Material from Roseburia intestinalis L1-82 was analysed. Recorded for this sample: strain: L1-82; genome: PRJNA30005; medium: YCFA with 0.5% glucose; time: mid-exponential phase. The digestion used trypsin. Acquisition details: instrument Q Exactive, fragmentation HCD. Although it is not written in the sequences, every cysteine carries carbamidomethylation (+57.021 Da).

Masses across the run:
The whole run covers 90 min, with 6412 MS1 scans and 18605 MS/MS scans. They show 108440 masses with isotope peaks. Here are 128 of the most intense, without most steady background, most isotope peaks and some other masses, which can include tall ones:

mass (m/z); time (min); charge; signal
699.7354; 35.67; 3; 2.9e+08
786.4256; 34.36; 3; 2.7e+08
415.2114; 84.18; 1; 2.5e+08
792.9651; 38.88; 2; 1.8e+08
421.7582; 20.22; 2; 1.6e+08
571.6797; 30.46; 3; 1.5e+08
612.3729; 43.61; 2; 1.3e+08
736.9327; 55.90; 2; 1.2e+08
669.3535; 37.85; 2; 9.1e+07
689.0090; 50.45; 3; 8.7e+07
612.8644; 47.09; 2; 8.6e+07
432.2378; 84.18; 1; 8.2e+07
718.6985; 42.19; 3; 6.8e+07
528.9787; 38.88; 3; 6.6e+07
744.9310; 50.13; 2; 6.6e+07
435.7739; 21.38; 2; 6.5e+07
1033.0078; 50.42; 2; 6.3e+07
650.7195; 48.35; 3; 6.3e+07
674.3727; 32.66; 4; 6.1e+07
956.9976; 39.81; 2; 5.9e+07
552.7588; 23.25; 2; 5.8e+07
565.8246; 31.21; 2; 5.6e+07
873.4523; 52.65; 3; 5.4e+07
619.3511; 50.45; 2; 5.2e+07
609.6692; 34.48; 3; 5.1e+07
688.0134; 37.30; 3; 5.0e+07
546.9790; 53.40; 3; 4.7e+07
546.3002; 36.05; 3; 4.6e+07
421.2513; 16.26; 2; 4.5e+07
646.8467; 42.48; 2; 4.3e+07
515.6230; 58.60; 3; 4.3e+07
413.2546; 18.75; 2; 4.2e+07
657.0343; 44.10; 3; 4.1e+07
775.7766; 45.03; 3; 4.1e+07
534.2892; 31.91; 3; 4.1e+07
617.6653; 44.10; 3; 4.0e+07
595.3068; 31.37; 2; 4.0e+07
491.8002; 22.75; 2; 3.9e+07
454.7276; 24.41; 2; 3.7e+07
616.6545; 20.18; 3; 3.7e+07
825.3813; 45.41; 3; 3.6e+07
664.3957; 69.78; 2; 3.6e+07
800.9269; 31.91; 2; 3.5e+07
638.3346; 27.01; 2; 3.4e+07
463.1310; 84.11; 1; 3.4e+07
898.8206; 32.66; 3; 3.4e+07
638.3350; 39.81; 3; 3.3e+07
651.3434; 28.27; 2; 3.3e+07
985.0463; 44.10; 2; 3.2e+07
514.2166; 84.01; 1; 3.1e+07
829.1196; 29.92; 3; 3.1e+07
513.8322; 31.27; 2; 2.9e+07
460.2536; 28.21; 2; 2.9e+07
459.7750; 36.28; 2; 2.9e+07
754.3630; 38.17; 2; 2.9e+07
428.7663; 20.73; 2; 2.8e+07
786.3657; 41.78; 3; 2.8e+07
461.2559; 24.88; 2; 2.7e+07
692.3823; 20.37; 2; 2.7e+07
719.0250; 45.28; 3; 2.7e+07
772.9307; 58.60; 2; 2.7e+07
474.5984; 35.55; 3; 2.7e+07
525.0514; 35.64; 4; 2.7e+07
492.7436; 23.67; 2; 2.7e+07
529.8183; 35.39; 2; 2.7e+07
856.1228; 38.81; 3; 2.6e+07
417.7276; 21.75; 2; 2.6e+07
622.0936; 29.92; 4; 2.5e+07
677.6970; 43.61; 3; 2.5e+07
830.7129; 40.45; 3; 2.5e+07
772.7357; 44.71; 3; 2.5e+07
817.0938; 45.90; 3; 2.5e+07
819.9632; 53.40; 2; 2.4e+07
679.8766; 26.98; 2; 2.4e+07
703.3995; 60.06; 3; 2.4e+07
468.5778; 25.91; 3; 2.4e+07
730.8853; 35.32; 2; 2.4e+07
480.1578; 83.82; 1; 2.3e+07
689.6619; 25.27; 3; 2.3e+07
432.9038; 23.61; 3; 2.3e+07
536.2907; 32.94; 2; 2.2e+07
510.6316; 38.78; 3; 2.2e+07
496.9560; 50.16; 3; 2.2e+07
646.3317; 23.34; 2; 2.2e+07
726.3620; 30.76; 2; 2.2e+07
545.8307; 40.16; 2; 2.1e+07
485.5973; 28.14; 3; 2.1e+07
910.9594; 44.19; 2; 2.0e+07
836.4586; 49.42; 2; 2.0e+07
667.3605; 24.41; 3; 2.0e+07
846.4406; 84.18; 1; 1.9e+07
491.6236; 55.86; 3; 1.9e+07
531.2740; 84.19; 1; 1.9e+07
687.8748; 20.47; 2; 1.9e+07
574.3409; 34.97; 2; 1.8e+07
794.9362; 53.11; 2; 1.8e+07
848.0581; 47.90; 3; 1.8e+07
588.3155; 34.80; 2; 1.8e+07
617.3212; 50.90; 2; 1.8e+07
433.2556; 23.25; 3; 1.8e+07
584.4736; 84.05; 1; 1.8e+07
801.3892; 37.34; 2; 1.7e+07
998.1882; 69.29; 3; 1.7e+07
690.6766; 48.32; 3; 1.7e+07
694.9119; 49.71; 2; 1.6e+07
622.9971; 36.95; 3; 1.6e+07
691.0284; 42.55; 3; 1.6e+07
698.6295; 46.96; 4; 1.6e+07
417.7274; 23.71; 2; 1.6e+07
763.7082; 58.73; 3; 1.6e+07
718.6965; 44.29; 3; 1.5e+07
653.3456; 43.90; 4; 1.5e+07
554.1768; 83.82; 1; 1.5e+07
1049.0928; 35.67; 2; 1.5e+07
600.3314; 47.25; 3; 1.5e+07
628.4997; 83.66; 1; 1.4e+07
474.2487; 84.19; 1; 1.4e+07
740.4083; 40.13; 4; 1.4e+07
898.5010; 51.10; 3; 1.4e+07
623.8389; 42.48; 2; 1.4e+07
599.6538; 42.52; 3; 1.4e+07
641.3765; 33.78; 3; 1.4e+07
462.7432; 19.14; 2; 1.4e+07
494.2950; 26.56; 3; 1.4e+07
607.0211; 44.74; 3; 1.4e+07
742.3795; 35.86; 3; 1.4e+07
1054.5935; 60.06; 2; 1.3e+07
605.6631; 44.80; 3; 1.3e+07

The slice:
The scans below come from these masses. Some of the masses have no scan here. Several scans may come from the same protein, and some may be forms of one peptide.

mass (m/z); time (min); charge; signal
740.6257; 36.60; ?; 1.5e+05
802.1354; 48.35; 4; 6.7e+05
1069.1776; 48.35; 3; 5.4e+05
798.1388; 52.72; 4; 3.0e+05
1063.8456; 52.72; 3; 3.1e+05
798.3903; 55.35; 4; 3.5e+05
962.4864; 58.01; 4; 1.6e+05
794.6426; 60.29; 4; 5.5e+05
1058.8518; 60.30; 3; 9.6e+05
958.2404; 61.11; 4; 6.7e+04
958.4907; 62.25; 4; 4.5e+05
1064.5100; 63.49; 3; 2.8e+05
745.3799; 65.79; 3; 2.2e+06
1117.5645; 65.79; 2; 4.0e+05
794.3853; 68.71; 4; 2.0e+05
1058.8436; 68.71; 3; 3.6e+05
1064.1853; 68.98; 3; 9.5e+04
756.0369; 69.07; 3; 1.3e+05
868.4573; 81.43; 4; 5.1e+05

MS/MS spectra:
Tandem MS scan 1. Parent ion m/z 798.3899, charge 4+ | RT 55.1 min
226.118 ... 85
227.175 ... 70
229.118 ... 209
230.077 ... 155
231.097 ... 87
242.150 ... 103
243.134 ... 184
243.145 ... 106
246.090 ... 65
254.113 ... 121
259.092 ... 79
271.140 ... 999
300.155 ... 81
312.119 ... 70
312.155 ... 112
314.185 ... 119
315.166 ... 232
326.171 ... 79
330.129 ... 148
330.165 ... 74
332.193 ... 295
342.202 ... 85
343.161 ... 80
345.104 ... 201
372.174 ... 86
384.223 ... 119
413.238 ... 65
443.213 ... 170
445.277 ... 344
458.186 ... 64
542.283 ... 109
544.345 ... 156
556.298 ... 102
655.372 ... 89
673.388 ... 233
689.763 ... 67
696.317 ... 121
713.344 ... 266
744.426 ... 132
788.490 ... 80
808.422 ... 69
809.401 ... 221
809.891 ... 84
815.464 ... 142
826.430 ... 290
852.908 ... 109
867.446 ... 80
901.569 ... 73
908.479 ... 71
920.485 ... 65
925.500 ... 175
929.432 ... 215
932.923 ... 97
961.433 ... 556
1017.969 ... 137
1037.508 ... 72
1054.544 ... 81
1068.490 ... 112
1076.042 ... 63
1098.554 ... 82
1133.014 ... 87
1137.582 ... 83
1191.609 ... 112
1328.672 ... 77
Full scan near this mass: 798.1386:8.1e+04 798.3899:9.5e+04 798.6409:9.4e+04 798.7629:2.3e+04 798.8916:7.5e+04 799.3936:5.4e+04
Identified fragments:
int VE	229.118
int ET	231.097
int LQ	242.150
int IE	243.134
a_3	243.145
b_3-NH3	254.113
int EE	259.092
b_3	271.140
int AEV	300.155
int EEA-H2O	312.119
int VET-H2O	312.155
y_3-H2O	314.185
y_3-NH3	315.166
int EEA	330.129
int VET	330.165
y_3	332.193
int VIE	342.202
int IEE	372.174
b_4	384.223
int EALV	413.238
int IEEA	443.213
y_4	445.277
y_5	544.345
y_6-H2O	655.372
y_6	673.388
b_7-NH3	696.317
b_7	713.344
y_7	744.426
b_8-H2O	808.422
y_16++	809.401
y_8	815.464
b_8	826.430
y_17++	852.908
b_9-NH3	908.479
b_9	925.500
y_19-CH4SO++	929.432
y_18++	932.923
y_19++	961.433
y_20++	1017.969
b_10-NH3	1037.508
b_10	1054.544
y_21++	1068.490
y_22++	1133.014
b_11-H2O	1137.582
y_12	1191.609
y_13	1328.672
Best hit: NGVIEEALVETIGCSGMTHSAAM(ox)AAEVLQGK as its M+1 isotope
Assignment confidence: very strong, 98%

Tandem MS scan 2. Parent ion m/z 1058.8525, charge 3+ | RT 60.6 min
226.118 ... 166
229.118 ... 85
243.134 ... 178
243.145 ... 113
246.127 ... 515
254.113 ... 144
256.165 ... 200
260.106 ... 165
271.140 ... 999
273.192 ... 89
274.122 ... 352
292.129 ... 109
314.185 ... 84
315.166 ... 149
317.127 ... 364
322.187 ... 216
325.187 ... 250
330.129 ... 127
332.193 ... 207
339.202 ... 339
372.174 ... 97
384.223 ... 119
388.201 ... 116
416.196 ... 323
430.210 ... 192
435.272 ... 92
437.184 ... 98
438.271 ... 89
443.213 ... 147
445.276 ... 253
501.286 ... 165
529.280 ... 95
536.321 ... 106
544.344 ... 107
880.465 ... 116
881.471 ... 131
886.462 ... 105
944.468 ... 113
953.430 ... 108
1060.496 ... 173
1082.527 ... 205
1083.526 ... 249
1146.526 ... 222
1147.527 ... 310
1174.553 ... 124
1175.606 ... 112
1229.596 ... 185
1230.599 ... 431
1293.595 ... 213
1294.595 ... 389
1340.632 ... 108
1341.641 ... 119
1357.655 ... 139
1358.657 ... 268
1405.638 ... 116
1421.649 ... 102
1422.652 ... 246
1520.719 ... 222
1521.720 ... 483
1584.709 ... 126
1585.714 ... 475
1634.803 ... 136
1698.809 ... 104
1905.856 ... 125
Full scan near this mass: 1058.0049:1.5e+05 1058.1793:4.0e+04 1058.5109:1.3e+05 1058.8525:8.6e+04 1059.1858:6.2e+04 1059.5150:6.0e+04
Identified fragments:
a_3	243.145
b_3-NH3	254.113
b_3	271.140
int AAM	274.122
y_3-NH3	315.166
int EEA	330.129
y_3	332.193
int IEE	372.174
b_4	384.223
int IEEA	443.213
y_4	445.276
y_5	544.344
y_19++	953.430
y_21++	1060.496
y_23++	1174.553
y_12	1175.606
y_30-NH3++	1521.720
y_19	1905.856
Best hit: NGVIEEALVETIGCSGMTHSAAMAAEVLQGK as its M+1 isotope
Assignment confidence: strong, 90%

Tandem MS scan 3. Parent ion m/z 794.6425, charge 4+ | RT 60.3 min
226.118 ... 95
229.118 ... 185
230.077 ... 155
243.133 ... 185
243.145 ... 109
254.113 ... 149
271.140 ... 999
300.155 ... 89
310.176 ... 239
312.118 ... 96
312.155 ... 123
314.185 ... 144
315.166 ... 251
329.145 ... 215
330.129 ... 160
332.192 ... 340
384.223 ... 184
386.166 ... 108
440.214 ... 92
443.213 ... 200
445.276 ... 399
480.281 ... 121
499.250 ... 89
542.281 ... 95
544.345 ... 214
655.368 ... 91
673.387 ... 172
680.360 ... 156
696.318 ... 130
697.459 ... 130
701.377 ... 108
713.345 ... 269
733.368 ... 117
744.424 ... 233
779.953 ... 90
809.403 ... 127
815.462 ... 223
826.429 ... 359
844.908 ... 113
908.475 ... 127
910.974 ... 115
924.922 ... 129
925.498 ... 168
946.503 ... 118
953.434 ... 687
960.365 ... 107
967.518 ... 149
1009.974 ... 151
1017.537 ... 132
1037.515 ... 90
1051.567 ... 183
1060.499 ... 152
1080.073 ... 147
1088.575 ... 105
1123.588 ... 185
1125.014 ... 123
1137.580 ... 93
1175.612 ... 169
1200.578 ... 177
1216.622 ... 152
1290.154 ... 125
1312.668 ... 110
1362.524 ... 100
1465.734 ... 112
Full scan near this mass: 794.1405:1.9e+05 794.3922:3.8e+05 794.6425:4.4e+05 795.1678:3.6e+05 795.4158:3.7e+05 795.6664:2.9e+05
Identified fragments:
int VE	229.118
int IE	243.133
a_3	243.145
b_3-NH3	254.113
b_3	271.140
int AEV	300.155
int EEA-H2O	312.118
y_3-H2O	314.185
y_3-NH3	315.166
int EEA	330.129
y_3	332.192
b_4	384.223
int IEEA	443.213
y_4	445.276
y_5	544.345
y_6	673.387
b_7-NH3	696.318
b_7	713.345
y_7	744.424
b_8-NH3	809.403
y_8	815.462
b_8	826.429
y_17++	844.908
b_9-NH3	908.475
y_18++	924.922
b_9	925.498
y_9	946.503
y_19++	953.434
y_20++	1009.974
y_10	1017.537
b_10-NH3	1037.515
y_21++	1060.499
y_11	1088.575
y_22++	1125.014
b_11-H2O	1137.580
y_12	1175.612
y_13	1312.668
Best hit: NGVIEEALVETIGCSGMTHSAAMAAEVLQGK as its M+2 isotope
Assignment confidence: very strong, 99%

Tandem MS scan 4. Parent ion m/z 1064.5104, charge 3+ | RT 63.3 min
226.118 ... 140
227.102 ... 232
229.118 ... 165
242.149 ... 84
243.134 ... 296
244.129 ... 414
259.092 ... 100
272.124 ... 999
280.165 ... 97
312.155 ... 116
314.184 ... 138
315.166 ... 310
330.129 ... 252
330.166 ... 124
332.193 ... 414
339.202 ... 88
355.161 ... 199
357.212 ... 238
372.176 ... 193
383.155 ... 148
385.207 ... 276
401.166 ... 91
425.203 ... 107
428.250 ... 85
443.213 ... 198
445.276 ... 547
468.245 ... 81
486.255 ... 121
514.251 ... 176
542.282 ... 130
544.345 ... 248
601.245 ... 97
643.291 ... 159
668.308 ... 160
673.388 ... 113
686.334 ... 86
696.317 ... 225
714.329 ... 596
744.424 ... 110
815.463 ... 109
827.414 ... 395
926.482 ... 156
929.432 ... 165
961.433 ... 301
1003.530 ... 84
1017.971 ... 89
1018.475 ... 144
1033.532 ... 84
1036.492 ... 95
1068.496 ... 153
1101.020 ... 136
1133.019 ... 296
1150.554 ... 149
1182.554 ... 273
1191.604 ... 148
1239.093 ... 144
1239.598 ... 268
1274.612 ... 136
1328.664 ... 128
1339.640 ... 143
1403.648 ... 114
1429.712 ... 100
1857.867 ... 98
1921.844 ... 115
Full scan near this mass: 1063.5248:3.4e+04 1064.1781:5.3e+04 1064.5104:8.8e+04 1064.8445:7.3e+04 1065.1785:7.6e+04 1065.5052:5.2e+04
Identified fragments:
int VE	229.118
int LQ	242.149
int IE	243.134
a_3	244.129
int EE	259.092
b_3	272.124
int VET-H2O	312.155
y_3-H2O	314.184
y_3-NH3	315.166
int EEA	330.129
int VET	330.166
y_3	332.193
a_4	357.212
int IEE	372.176
b_4	385.207
y_4-NH3	428.250
int IEEA	443.213
y_4	445.276
a_5	486.255
b_5	514.251
y_5	544.345
b_6	643.291
y_6	673.388
a_7	686.334
b_7-H2O	696.317
b_7	714.329
y_7	744.424
y_8	815.463
b_8	827.414
b_9	926.482
y_19-CH4SO++	929.432
y_19++	961.433
y_20++	1017.971
y_20++ isotope	1018.475
y_10	1033.532
y_21-CH4SO++	1036.492
y_21++	1068.496
y_22-CH4SO++	1101.020
y_22++	1133.019
y_23-CH4SO++	1150.554
y_23++	1182.554
y_12	1191.604
y_24++	1239.093
y_24++ isotope	1239.598
y_25++	1274.612
y_13	1328.664
y_27++	1403.648
y_14	1429.712
y_19-CH4SO	1857.867
y_19	1921.844
Best hit: N(deam)GVIEEALVETIGCSGMTHSAAM(ox)AAEVLQGK as its M+1 isotope
Assignment confidence: strong, 90%

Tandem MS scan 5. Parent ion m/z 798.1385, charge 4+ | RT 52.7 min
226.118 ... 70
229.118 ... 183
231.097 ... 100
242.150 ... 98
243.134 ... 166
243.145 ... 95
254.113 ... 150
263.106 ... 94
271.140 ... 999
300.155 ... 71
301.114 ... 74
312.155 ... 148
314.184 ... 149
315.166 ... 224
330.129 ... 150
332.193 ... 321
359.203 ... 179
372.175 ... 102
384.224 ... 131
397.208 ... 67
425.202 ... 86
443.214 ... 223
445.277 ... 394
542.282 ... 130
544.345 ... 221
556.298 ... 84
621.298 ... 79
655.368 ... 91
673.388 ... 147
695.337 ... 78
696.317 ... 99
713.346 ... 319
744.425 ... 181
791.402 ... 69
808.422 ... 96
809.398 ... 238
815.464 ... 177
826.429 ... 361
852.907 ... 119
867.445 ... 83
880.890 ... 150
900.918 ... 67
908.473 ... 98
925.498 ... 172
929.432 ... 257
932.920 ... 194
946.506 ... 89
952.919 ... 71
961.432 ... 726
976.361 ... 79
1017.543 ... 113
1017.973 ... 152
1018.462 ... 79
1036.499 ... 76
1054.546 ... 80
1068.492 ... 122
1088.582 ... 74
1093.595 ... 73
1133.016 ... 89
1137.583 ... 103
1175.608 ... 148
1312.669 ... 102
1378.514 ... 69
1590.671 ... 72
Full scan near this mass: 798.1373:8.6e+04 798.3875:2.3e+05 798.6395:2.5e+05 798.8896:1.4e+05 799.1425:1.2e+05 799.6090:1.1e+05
Identified fragments:
int VE	229.118
int ET	231.097
int LQ	242.150
int IE	243.134
a_3	243.145
b_3-NH3	254.113
b_3	271.140
int AEV	300.155
y_3-H2O	314.184
y_3-NH3	315.166
int EEA	330.129
y_3	332.193
int IEE	372.175
b_4	384.224
int IEEA	443.214
y_4	445.277
y_5	544.345
y_6	673.388
b_7-H2O	695.337
b_7-NH3	696.317
b_7	713.346
y_7	744.425
b_8-H2O	808.422
y_8	815.464
b_8	826.429
y_17++	852.907
y_18-CH4SO++	900.918
b_9-NH3	908.473
b_9	925.498
y_19-CH4SO++	929.432
y_18++	932.920
y_9	946.506
y_19-NH3++	952.919
y_19++	961.432
y_10	1017.543
y_20++	1017.973
y_21-CH4SO++	1036.499
b_10	1054.546
y_21++	1068.492
y_11	1088.582
y_22++	1133.016
b_11-H2O	1137.583
y_12	1175.608
y_13	1312.669
Best hit: NGVIEEALVETIGCSGM(ox)THSAAMAAEVLQGK
Assignment confidence: very strong, 99%

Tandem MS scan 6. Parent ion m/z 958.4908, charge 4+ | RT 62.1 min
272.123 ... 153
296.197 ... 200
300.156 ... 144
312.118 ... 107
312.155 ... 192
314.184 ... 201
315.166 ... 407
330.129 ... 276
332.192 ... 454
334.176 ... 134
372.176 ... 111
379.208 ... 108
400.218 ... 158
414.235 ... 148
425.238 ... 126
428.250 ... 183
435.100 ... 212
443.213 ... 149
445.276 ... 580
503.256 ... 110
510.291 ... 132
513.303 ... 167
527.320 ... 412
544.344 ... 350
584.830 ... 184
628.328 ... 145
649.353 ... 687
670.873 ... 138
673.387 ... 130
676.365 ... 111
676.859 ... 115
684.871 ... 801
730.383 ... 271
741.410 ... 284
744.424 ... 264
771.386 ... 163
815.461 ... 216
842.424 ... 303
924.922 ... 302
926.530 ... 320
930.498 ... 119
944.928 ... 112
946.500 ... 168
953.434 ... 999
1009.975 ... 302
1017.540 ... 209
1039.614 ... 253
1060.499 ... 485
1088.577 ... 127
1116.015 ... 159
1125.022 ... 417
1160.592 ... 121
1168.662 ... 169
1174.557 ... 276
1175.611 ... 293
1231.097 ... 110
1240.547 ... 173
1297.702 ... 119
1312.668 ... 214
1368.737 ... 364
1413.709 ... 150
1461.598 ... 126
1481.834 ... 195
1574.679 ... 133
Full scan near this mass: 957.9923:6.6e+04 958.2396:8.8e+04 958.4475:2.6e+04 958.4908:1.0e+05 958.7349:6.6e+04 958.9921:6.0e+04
Identified fragments:
int N(deam)GV	272.123
b_3-H2O	296.197
int AEV	300.156
int EEA-H2O	312.118
y_3-H2O	314.184
y_3-NH3	315.166
int EEA	330.129
y_3	332.192
int IEE	372.176
int VKN(deam)G	400.218
b_8++	414.235
b_4	428.250
int IEEA	443.213
y_4	445.276
b_5-NH3	510.291
b_5	527.320
y_5	544.344
b_11++	584.830
b_12++	649.353
y_6	673.387
b_13++	684.871
b_14++	741.410
y_7	744.424
y_8	815.461
y_18++	924.922
b_9	926.530
y_19-NH3++	944.928
y_9	946.500
y_19++	953.434
y_20++	1009.975
y_10	1017.540
b_10	1039.614
y_21++	1060.499
y_11	1088.577
y_22-H2O++	1116.015
y_22++	1125.022
b_11	1168.662
y_23++	1174.557
y_12	1175.611
y_24++	1231.097
b_12	1297.702
y_13	1312.668
b_13	1368.737
y_14	1413.709
Best hit: LSLNVKN(deam)GVIEEALVETIGCSGMTHSAAMAAEVLQGK as its M+2 isotope
Assignment confidence: strong, 90%

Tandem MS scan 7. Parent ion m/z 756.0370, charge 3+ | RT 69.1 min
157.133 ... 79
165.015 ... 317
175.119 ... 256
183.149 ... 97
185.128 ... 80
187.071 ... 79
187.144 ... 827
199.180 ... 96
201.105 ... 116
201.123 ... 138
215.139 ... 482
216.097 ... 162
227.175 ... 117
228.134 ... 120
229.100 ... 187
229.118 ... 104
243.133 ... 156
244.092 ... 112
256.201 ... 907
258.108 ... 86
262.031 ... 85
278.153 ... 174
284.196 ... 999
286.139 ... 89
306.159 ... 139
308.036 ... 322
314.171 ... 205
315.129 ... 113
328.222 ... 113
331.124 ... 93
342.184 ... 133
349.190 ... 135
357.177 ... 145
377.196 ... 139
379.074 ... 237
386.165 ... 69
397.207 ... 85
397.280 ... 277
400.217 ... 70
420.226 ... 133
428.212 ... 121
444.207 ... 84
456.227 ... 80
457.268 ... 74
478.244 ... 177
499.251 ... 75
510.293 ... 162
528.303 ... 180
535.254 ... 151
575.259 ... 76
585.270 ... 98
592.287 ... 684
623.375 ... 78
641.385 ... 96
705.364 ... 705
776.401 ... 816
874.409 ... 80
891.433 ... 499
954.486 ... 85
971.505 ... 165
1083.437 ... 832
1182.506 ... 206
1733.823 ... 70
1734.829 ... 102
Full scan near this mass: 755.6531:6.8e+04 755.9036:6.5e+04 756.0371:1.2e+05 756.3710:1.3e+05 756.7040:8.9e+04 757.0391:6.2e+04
Identified fragments: no assignments
Best hit: not identified

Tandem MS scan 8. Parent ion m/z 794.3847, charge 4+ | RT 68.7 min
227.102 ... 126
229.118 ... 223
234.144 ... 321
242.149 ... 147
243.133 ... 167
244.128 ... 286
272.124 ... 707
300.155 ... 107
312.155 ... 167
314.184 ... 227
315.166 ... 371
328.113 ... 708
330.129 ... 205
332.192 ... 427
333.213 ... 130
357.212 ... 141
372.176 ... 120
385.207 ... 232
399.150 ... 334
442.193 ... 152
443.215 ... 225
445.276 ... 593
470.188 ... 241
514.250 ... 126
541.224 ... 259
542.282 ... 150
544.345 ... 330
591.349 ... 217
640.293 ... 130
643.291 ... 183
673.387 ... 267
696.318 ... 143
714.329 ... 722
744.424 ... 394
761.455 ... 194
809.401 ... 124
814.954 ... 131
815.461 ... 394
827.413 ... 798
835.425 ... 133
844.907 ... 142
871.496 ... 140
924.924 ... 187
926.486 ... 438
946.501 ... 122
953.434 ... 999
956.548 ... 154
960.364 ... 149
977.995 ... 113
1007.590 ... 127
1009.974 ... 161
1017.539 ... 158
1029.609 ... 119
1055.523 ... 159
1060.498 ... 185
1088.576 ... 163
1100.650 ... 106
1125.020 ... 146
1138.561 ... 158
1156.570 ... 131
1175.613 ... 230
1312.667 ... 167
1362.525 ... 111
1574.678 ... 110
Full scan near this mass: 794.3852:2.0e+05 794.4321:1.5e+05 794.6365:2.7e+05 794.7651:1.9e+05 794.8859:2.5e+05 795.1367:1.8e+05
Compared with scan 5, this peptide measures about 15.02 Da lighter. Recurring here: that scan's y_6, y_7, y_8, y_9, y_10, y_11, y_12 and y_13.
Identified fragments:
int VE	229.118
int LQ	242.149
int IE	243.133
a_3	244.128
b_3	272.124
int AEV	300.155
y_3-H2O	314.184
y_3-NH3	315.166
int EEA	330.129
y_3	332.192
a_4	357.212
int IEE	372.176
b_4	385.207
int IEEA	443.215
y_4	445.276
b_5	514.250
y_5	544.345
b_6	643.291
y_6	673.387
b_7-H2O	696.318
b_7	714.329
y_7	744.424
b_8-H2O	809.401
y_8	815.461
b_8	827.413
y_17++	844.907
y_18++	924.924
b_9	926.486
y_9	946.501
y_19++	953.434
y_20++	1009.974
y_10	1017.539
b_10	1055.523
y_21++	1060.498
y_11	1088.576
y_22++	1125.020
b_11-H2O	1138.561
b_11	1156.570
y_12	1175.613
y_13	1312.667
Best hit: N(deam)GVIEEALVETIGCSGMTHSAAMAAEVLQGK
Assignment confidence: very strong, 98%

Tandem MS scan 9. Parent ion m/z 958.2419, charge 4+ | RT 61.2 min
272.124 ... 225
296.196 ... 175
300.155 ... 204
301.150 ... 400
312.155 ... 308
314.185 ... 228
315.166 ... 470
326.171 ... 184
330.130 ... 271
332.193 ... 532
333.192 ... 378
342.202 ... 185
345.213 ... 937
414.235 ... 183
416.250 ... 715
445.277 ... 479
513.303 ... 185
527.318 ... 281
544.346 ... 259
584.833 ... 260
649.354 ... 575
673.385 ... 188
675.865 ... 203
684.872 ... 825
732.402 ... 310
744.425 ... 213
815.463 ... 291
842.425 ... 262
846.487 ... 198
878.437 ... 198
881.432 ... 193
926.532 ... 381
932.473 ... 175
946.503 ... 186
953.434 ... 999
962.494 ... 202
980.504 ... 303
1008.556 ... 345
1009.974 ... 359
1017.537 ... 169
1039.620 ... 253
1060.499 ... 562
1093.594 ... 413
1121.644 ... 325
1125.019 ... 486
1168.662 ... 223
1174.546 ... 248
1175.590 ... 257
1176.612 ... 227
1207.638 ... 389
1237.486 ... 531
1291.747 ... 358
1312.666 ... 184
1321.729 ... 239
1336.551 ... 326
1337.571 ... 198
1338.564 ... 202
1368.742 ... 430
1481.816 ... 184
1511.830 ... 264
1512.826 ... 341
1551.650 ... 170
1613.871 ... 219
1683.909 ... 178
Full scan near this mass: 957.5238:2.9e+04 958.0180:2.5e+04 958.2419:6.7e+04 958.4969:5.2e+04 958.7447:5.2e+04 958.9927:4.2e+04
Identified fragments:
int N(deam)GV	272.124
b_3-H2O	296.196
int AEV	300.155
int KN(deam)G	301.150
y_3-H2O	314.185
y_3-NH3	315.166
int EEA	330.130
y_3	332.193
int VIE	342.202
b_8++	414.235
y_4	445.277
b_5	527.318
y_5	544.346
b_11++	584.833
b_12++	649.354
y_6	673.385
b_13-H2O++	675.865
b_13++	684.872
b_14-H2O++	732.402
y_7	744.425
y_8	815.463
b_9	926.532
y_9	946.503
y_19++	953.434
y_20++	1009.974
y_10	1017.537
b_10	1039.620
y_21++	1060.499
y_22++	1125.019
b_11	1168.662
y_23++	1174.546
y_13	1312.666
b_13	1368.742
b_14	1481.816
Best hit: LSLNVKN(deam)GVIEEALVETIGCSGMTHSAAMAAEVLQGK as its M+1 isotope
Assignment confidence: strong, 85%
Also possible: LSLN(deam)VKNGVIEEALVETIGCSGMTHSAAMAAEVLQGK as its M+1 isotope - very weak, 5%

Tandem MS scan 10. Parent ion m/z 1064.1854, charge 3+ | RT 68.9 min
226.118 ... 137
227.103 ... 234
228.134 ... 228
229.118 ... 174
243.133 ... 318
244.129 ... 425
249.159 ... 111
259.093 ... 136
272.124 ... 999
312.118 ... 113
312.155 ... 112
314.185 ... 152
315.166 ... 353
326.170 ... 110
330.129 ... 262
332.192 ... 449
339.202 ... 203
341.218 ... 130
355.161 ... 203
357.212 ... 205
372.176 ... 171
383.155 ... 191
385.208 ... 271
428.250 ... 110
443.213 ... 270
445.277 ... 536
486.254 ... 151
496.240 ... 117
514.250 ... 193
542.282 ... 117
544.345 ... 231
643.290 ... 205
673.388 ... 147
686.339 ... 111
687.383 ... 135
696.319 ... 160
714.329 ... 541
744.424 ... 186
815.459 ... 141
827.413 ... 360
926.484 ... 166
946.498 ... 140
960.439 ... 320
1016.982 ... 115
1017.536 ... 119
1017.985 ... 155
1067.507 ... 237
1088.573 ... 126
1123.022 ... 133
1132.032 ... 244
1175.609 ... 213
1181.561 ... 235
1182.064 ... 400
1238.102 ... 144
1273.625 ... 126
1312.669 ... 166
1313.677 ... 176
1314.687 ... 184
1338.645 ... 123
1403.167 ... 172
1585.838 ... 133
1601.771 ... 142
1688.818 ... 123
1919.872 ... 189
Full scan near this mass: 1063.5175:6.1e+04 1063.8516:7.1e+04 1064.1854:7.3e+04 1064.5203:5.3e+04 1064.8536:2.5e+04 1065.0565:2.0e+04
Against scan 5, the neutral mass is about 1.01 Da heavier. The peaks in common include that scan's y_6, y_7, y_8, y_9, y_10, y_11, y_12 and y_13.
Identified fragments:
int VE	229.118
int IE	243.133
a_3	244.129
int EE	259.093
b_3	272.124
int EEA-H2O	312.118
y_3-NH3	315.166
int EEA	330.129
y_3	332.192
int VLQ	341.218
a_4	357.212
int IEE	372.176
b_4	385.208
y_4-NH3	428.250
int IEEA	443.213
y_4	445.277
a_5	486.254
b_5-H2O	496.240
b_5	514.250
y_5	544.345
b_6	643.290
y_6	673.388
a_7	686.339
b_7-H2O	696.319
b_7	714.329
y_7	744.424
y_8	815.459
b_8	827.413
b_9	926.484
y_9	946.498
y_10	1017.536
y_11	1088.573
y_12	1175.609
y_13	1312.669
y_13 isotope	1313.677
y_13 2nd isotope	1314.687
Best hit: N(deam)GVIEEALVETIGCSGM(ox)THSAAMAAEVLQGK
Assignment confidence: strong, 90%

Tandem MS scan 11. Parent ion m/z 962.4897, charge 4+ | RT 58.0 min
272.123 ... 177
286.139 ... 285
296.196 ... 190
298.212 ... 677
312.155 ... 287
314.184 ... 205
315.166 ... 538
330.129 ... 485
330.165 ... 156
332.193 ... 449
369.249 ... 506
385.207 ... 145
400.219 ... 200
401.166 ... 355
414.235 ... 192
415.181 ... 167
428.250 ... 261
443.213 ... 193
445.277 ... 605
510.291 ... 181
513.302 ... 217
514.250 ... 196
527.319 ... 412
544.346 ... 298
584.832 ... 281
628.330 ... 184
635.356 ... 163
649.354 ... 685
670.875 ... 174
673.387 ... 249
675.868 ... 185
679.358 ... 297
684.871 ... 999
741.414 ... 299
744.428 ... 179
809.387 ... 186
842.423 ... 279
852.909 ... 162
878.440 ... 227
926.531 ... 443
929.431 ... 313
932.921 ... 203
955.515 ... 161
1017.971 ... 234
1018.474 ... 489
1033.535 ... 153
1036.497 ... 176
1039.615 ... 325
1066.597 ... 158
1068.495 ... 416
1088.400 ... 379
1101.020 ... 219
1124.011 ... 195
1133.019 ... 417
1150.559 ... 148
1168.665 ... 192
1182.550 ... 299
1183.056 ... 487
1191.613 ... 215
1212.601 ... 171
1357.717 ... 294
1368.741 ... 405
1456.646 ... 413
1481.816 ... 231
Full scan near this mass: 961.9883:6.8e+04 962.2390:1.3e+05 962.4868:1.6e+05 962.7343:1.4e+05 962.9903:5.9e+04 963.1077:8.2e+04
Identified fragments:
int N(deam)GV	272.123
b_3-H2O	296.196
int VET-H2O	312.155
y_3-H2O	314.184
y_3-NH3	315.166
int EEA	330.129
int VET	330.165
y_3	332.193
int N(deam)GVI	385.207
int VKN(deam)G	400.219
b_8++	414.235
b_4	428.250
int IEEA	443.213
y_4	445.277
b_5-NH3	510.291
b_5	527.319
y_5	544.346
b_11++	584.832
b_12++	649.354
y_6	673.387
b_13-H2O++	675.868
b_13++	684.871
b_14++	741.414
y_7	744.428
y_16++	809.387
y_17++	852.909
b_9	926.531
y_18++	932.921
y_20++	1017.971
y_20++ isotope	1018.474
y_10	1033.535
y_21-CH4SO++	1036.497
b_10	1039.615
y_21++	1068.495
y_22-CH4SO++	1101.020
y_22-H2O++	1124.011
y_22++	1133.019
y_23-CH4SO++	1150.559
b_11	1168.665
y_23++	1182.550
y_23++ isotope	1183.056
y_12	1191.613
b_13	1368.741
b_14	1481.816
Best hit: LSLNVKN(deam)GVIEEALVETIGCSGMTHSAAM(ox)AAEVLQGK as its M+2 isotope
Assignment confidence: strong, 90%

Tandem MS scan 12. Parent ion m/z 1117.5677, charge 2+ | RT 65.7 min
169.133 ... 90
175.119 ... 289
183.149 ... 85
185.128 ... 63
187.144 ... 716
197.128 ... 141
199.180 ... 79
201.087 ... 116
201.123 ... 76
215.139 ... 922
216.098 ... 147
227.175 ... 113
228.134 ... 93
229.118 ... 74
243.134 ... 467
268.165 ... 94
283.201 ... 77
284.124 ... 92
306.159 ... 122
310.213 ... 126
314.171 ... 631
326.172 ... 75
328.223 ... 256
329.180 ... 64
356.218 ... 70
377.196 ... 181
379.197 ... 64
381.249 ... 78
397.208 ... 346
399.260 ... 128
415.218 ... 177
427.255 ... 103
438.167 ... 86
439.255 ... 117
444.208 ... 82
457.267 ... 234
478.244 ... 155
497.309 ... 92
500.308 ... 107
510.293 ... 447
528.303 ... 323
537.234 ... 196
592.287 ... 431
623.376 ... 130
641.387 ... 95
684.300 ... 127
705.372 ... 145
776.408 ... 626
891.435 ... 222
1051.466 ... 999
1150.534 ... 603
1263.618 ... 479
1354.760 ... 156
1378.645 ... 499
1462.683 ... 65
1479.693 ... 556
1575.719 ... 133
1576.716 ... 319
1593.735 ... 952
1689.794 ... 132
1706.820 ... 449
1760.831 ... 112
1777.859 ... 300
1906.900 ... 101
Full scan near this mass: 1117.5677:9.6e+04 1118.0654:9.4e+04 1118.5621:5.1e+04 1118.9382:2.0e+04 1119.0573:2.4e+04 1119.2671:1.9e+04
Identified fragments:
y_1	175.119
int AL	185.128
a_2	187.144
b_2-H2O	197.128
int IL-CO	199.180
int EA	201.087
int DL-CO	201.123
b_2	215.139
int NT	216.098
int IL	227.175
int LN	228.134
int DL	229.118
int LE	243.134
y_2	306.159
b_3-H2O	310.213
int LEA	314.171
b_3	328.223
int LNT	329.180
int ILE	356.218
y_3	377.196
int ILEA	427.255
b_4-H2O	439.255
int LNTD	444.208
b_4	457.267
y_4	478.244
a_5	500.308
b_5-H2O	510.293
b_5	528.303
y_5	592.287
b_6-H2O	623.376
b_6	641.387
y_6	705.372
y_7	776.408
y_8	891.435
y_9	1051.466
y_10	1150.534
y_11	1263.618
y_12	1378.645
y_13	1479.693
y_14-H2O	1575.719
y_14-NH3	1576.716
y_14	1593.735
y_15-NH3	1689.794
y_15	1706.820
y_16-NH3	1760.831
y_16	1777.859
y_17	1906.900
Best hit: TILEALNTDLVCDAINTAMR
Assignment confidence: very strong, 99%

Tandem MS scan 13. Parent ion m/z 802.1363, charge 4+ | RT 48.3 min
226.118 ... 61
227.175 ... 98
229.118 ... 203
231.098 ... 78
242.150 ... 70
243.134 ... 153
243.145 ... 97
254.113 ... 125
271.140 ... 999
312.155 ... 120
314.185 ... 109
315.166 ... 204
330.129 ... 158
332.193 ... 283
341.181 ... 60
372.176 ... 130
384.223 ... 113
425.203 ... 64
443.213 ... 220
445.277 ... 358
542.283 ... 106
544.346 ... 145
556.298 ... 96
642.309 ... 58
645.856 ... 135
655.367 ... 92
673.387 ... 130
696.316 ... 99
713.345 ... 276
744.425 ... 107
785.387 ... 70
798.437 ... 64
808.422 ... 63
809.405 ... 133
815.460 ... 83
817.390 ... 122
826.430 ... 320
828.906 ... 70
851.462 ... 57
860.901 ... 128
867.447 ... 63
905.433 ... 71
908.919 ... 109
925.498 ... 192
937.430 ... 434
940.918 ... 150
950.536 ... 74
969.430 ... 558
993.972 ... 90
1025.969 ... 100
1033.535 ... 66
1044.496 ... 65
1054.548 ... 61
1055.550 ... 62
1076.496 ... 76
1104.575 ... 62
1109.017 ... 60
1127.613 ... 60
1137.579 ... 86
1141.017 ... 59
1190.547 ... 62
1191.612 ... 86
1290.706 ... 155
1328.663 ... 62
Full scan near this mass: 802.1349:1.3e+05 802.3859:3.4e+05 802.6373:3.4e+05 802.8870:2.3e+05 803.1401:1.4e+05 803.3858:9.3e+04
Against scan 5, the neutral mass is about 15.99 Da heavier. Shared peaks include that scan's b_9, b_10, y_3, y_4, y_5, y_6, y_7 and y_8. Shifted by that mass, divided by the ion's charge: that scan's y_10 to 1033.535, y_11 to 1104.575, y_12 to 1191.612, y_13 to 1328.663, y_17++ to 860.901.
Identified fragments:
int VE	229.118
int ET	231.098
int LQ	242.150
int IE	243.134
a_3	243.145
b_3-NH3	254.113
b_3	271.140
y_3-NH3	315.166
int EEA	330.129
y_3	332.193
int IEE	372.176
b_4	384.223
int IEEA	443.213
y_4	445.277
y_5	544.346
b_6	642.309
y_6	673.387
b_7-NH3	696.316
b_7	713.345
y_7	744.425
y_16-CH4SO++	785.387
y_8-NH3	798.437
b_8-H2O	808.422
b_8-NH3	809.405
y_8	815.460
y_16++	817.390
b_8	826.430
y_17-CH4SO++	828.906
y_17++	860.901
y_18-CH4SO++	908.919
b_9	925.498
y_19-CH4SO++	937.430
y_18++	940.918
y_19++	969.430
y_20-CH4SO++	993.972
y_20++	1025.969
y_10	1033.535
y_21-CH4SO++	1044.496
b_10	1054.548
b_10 isotope	1055.550
y_21++	1076.496
y_11	1104.575
y_22-CH4SO++	1109.017
b_11-H2O	1137.579
y_22++	1141.017
y_23++	1190.547
y_12	1191.612
y_13	1328.663
Best hit: NGVIEEALVETIGCSGM(ox)THSAAM(ox)AAEVLQGK
Assignment confidence: very strong, 99%

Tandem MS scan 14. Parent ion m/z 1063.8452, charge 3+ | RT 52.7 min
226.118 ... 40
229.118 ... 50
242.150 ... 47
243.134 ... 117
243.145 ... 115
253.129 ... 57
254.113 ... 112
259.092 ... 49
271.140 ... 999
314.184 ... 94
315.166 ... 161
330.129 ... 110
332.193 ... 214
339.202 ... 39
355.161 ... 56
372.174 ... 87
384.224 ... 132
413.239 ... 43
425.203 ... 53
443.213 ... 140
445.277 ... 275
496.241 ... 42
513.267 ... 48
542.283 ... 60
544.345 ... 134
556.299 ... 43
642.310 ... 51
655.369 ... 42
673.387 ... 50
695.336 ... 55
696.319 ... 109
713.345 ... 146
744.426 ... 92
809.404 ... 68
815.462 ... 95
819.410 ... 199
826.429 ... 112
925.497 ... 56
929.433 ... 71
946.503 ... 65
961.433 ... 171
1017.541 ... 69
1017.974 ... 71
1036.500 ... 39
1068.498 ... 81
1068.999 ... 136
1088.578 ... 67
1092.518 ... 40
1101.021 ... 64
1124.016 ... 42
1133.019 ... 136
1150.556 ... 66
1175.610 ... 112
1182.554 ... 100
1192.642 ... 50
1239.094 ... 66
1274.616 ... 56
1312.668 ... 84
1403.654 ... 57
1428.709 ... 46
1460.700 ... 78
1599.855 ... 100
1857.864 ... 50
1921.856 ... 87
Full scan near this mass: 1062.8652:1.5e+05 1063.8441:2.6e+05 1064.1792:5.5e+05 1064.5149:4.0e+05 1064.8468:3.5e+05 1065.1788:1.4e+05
The same neutral mass as scan 5, at another charge and at about the same time. Recurring here: scan 5's y_10, y_11, y_12, y_13, y_19++, y_20++, y_21++ and y_22++.
Identified fragments:
int VE	229.118
int LQ	242.150
int IE	243.134
a_3	243.145
b_3-H2O	253.129
b_3-NH3	254.113
int EE	259.092
b_3	271.140
y_3-H2O	314.184
y_3-NH3	315.166
int EEA	330.129
y_3	332.193
int IEE	372.174
b_4	384.224
int EALV	413.239
int IEEA	443.213
y_4	445.277
b_5-NH3	496.241
b_5	513.267
y_5	544.345
b_6	642.310
y_6	673.387
b_7-H2O	695.336
b_7-NH3	696.319
b_7	713.345
y_7	744.426
y_8	815.462
b_8	826.429
b_9	925.497
y_19-CH4SO++	929.433
y_9	946.503
y_19++	961.433
y_10	1017.541
y_20++	1017.974
y_21-CH4SO++	1036.500
y_21++	1068.498
y_21++ isotope	1068.999
y_11	1088.578
y_22-CH4SO++	1101.021
y_22-H2O++	1124.016
y_22++	1133.019
y_23-CH4SO++	1150.556
y_12	1175.610
y_23++	1182.554
y_24++	1239.094
y_25++	1274.616
y_13	1312.668
y_27++	1403.654
y_19-CH4SO	1857.864
y_19	1921.856
Best hit: NGVIEEALVETIGCSGM(ox)THSAAMAAEVLQGK
Assignment confidence: very strong, 99%

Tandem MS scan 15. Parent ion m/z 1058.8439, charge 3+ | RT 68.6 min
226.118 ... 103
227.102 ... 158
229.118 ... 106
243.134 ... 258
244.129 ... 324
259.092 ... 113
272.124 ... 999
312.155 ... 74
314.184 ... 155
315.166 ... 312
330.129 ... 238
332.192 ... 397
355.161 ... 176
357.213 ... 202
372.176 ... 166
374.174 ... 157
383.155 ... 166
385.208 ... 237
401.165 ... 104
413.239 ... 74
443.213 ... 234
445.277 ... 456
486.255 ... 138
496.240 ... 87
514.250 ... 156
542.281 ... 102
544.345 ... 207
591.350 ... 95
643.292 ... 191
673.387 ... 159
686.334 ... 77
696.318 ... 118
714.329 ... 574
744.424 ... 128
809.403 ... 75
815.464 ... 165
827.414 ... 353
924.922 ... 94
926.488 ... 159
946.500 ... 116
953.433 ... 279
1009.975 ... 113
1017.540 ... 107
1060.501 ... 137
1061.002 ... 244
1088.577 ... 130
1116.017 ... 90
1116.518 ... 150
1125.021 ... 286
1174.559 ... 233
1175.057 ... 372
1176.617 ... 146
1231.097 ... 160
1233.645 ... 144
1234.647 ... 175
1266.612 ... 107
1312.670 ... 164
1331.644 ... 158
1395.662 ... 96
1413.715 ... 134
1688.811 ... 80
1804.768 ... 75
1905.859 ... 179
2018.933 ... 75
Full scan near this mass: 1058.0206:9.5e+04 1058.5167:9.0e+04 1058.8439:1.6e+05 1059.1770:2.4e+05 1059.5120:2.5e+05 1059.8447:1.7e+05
The same neutral mass as scan 8, at another charge and at about the same time. Shared peaks include that scan's y_10, y_11, y_13, y_18++, y_19++, y_20++, y_21++ and y_22++.
Identified fragments:
int VE	229.118
int IE	243.134
a_3	244.129
int EE	259.092
b_3	272.124
y_3-H2O	314.184
y_3-NH3	315.166
int EEA	330.129
y_3	332.192
a_4	357.213
int IEE	372.176
b_4	385.208
int EALV	413.239
int IEEA	443.213
y_4	445.277
a_5	486.255
b_5-H2O	496.240
b_5	514.250
y_5	544.345
b_6	643.292
y_6	673.387
a_7	686.334
b_7-H2O	696.318
b_7	714.329
y_7	744.424
b_8-H2O	809.403
y_8	815.464
b_8	827.414
y_18++	924.922
b_9	926.488
y_9	946.500
y_19++	953.433
y_20++	1009.975
y_10	1017.540
y_21++	1060.501
y_21++ isotope	1061.002
y_11	1088.577
y_22-H2O++	1116.017
y_22-H2O++ isotope	1116.518
y_22++	1125.021
y_23++	1174.559
y_23++ isotope	1175.057
y_24++	1231.097
y_25++	1266.612
y_13	1312.670
y_27++	1395.662
y_14	1413.715
y_17	1688.811
y_19	1905.859
y_20	2018.933
Best hit: N(deam)GVIEEALVETIGCSGMTHSAAMAAEVLQGK
Assignment confidence: very strong, 98%

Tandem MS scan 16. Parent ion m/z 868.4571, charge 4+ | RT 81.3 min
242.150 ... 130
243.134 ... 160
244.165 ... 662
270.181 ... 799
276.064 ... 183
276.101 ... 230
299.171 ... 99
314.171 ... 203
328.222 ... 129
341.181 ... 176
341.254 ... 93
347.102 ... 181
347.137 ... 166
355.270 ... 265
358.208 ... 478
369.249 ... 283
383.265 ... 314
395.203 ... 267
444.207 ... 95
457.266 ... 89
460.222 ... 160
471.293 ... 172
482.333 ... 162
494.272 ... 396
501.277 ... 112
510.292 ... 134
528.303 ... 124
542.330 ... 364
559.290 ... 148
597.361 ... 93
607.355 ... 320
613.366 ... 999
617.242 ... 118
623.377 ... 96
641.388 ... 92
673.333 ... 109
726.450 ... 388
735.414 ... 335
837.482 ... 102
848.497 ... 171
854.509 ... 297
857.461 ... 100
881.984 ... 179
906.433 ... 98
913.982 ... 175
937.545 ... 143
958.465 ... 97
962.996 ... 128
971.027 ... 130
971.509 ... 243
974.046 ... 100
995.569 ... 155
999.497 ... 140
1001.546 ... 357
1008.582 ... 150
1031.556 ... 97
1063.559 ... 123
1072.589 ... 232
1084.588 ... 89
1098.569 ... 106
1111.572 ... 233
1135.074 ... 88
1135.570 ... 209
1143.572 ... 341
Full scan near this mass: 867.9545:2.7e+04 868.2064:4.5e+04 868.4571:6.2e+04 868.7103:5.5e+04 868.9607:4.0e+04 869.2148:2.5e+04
Identified fragments:
int ALN	299.171
int LEA	314.171
b_3	328.222
int CDA	347.102
y_3	395.203
int LNTD	444.207
b_4	457.266
y_4	494.272
b_5-H2O	510.292
b_5	528.303
y_5	607.355
b_6-H2O	623.377
b_6	641.388
y_6	735.414
y_7	848.497
y_15-CH4SO++	881.984
y_15++	913.982
b_9	971.509
y_8	995.569
y_18-CH4SO++	1031.556
y_18++	1063.559
b_10	1084.588
y_19-CH4SO++	1111.572
y_19++	1143.572
Best hit: TILEALNTDLVCDAINTAM(ox)RELFLQIVYGR as its M+2 isotope
Assignment confidence: very strong, 98%

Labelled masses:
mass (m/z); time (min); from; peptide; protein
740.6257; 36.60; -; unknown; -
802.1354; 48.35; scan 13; NGVIEEALVETIGCSGM(ox)THSAAM(ox)AAEVLQGK; NIF system FeS cluster assembly NifU N-terminal domain-containing protein (C7GFG2)
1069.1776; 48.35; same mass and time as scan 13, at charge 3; NGVIEEALVETIGCSGM(ox)THSAAM(ox)AAEVLQGK; NIF system FeS cluster assembly NifU N-terminal domain-containing protein (C7GFG2)
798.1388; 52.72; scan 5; NGVIEEALVETIGCSGM(ox)THSAAMAAEVLQGK; NIF system FeS cluster assembly NifU N-terminal domain-containing protein (C7GFG2)
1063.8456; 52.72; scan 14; NGVIEEALVETIGCSGM(ox)THSAAMAAEVLQGK; NIF system FeS cluster assembly NifU N-terminal domain-containing protein (C7GFG2)
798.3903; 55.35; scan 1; NGVIEEALVETIGCSGMTHSAAM(ox)AAEVLQGK as its M+1 isotope; NIF system FeS cluster assembly NifU N-terminal domain-containing protein (C7GFG2)
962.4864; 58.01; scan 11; LSLNVKN(deam)GVIEEALVETIGCSGMTHSAAM(ox)AAEVLQGK as its M+2 isotope; NIF system FeS cluster assembly NifU N-terminal domain-containing protein (C7GFG2)
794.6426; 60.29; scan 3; NGVIEEALVETIGCSGMTHSAAMAAEVLQGK as its M+2 isotope; NIF system FeS cluster assembly NifU N-terminal domain-containing protein (C7GFG2)
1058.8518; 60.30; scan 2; NGVIEEALVETIGCSGMTHSAAMAAEVLQGK as its M+1 isotope; NIF system FeS cluster assembly NifU N-terminal domain-containing protein (C7GFG2)
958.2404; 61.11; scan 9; LSLNVKN(deam)GVIEEALVETIGCSGMTHSAAMAAEVLQGK as its M+1 isotope; NIF system FeS cluster assembly NifU N-terminal domain-containing protein (C7GFG2)
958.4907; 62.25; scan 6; LSLNVKN(deam)GVIEEALVETIGCSGMTHSAAMAAEVLQGK as its M+2 isotope; NIF system FeS cluster assembly NifU N-terminal domain-containing protein (C7GFG2)
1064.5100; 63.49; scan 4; N(deam)GVIEEALVETIGCSGMTHSAAM(ox)AAEVLQGK as its M+1 isotope; NIF system FeS cluster assembly NifU N-terminal domain-containing protein (C7GFG2)
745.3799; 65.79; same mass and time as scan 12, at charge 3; TILEALNTDLVCDAINTAMR; NIF system FeS cluster assembly NifU N-terminal domain-containing protein (C7GFG2)
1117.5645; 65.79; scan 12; TILEALNTDLVCDAINTAMR; NIF system FeS cluster assembly NifU N-terminal domain-containing protein (C7GFG2)
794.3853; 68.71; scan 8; N(deam)GVIEEALVETIGCSGMTHSAAMAAEVLQGK; NIF system FeS cluster assembly NifU N-terminal domain-containing protein (C7GFG2)
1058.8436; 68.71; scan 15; N(deam)GVIEEALVETIGCSGMTHSAAMAAEVLQGK; NIF system FeS cluster assembly NifU N-terminal domain-containing protein (C7GFG2)
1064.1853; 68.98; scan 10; N(deam)GVIEEALVETIGCSGM(ox)THSAAMAAEVLQGK; NIF system FeS cluster assembly NifU N-terminal domain-containing protein (C7GFG2)
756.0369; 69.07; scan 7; unknown; -
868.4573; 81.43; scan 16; TILEALNTDLVCDAINTAM(ox)RELFLQIVYGR as its M+2 isotope; NIF system FeS cluster assembly NifU N-terminal domain-containing protein (C7GFG2)

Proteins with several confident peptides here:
- Scans 1, 2, 3, 4, 5, 6, 8, 9, 10, 11, 12, 13, 14, 15 and 16: 4 peptides of NIF system FeS cluster assembly NifU N-terminal domain-containing protein (RIL182_01791, C7GFG2). These scans cover residues 58-124 of its 230 residues.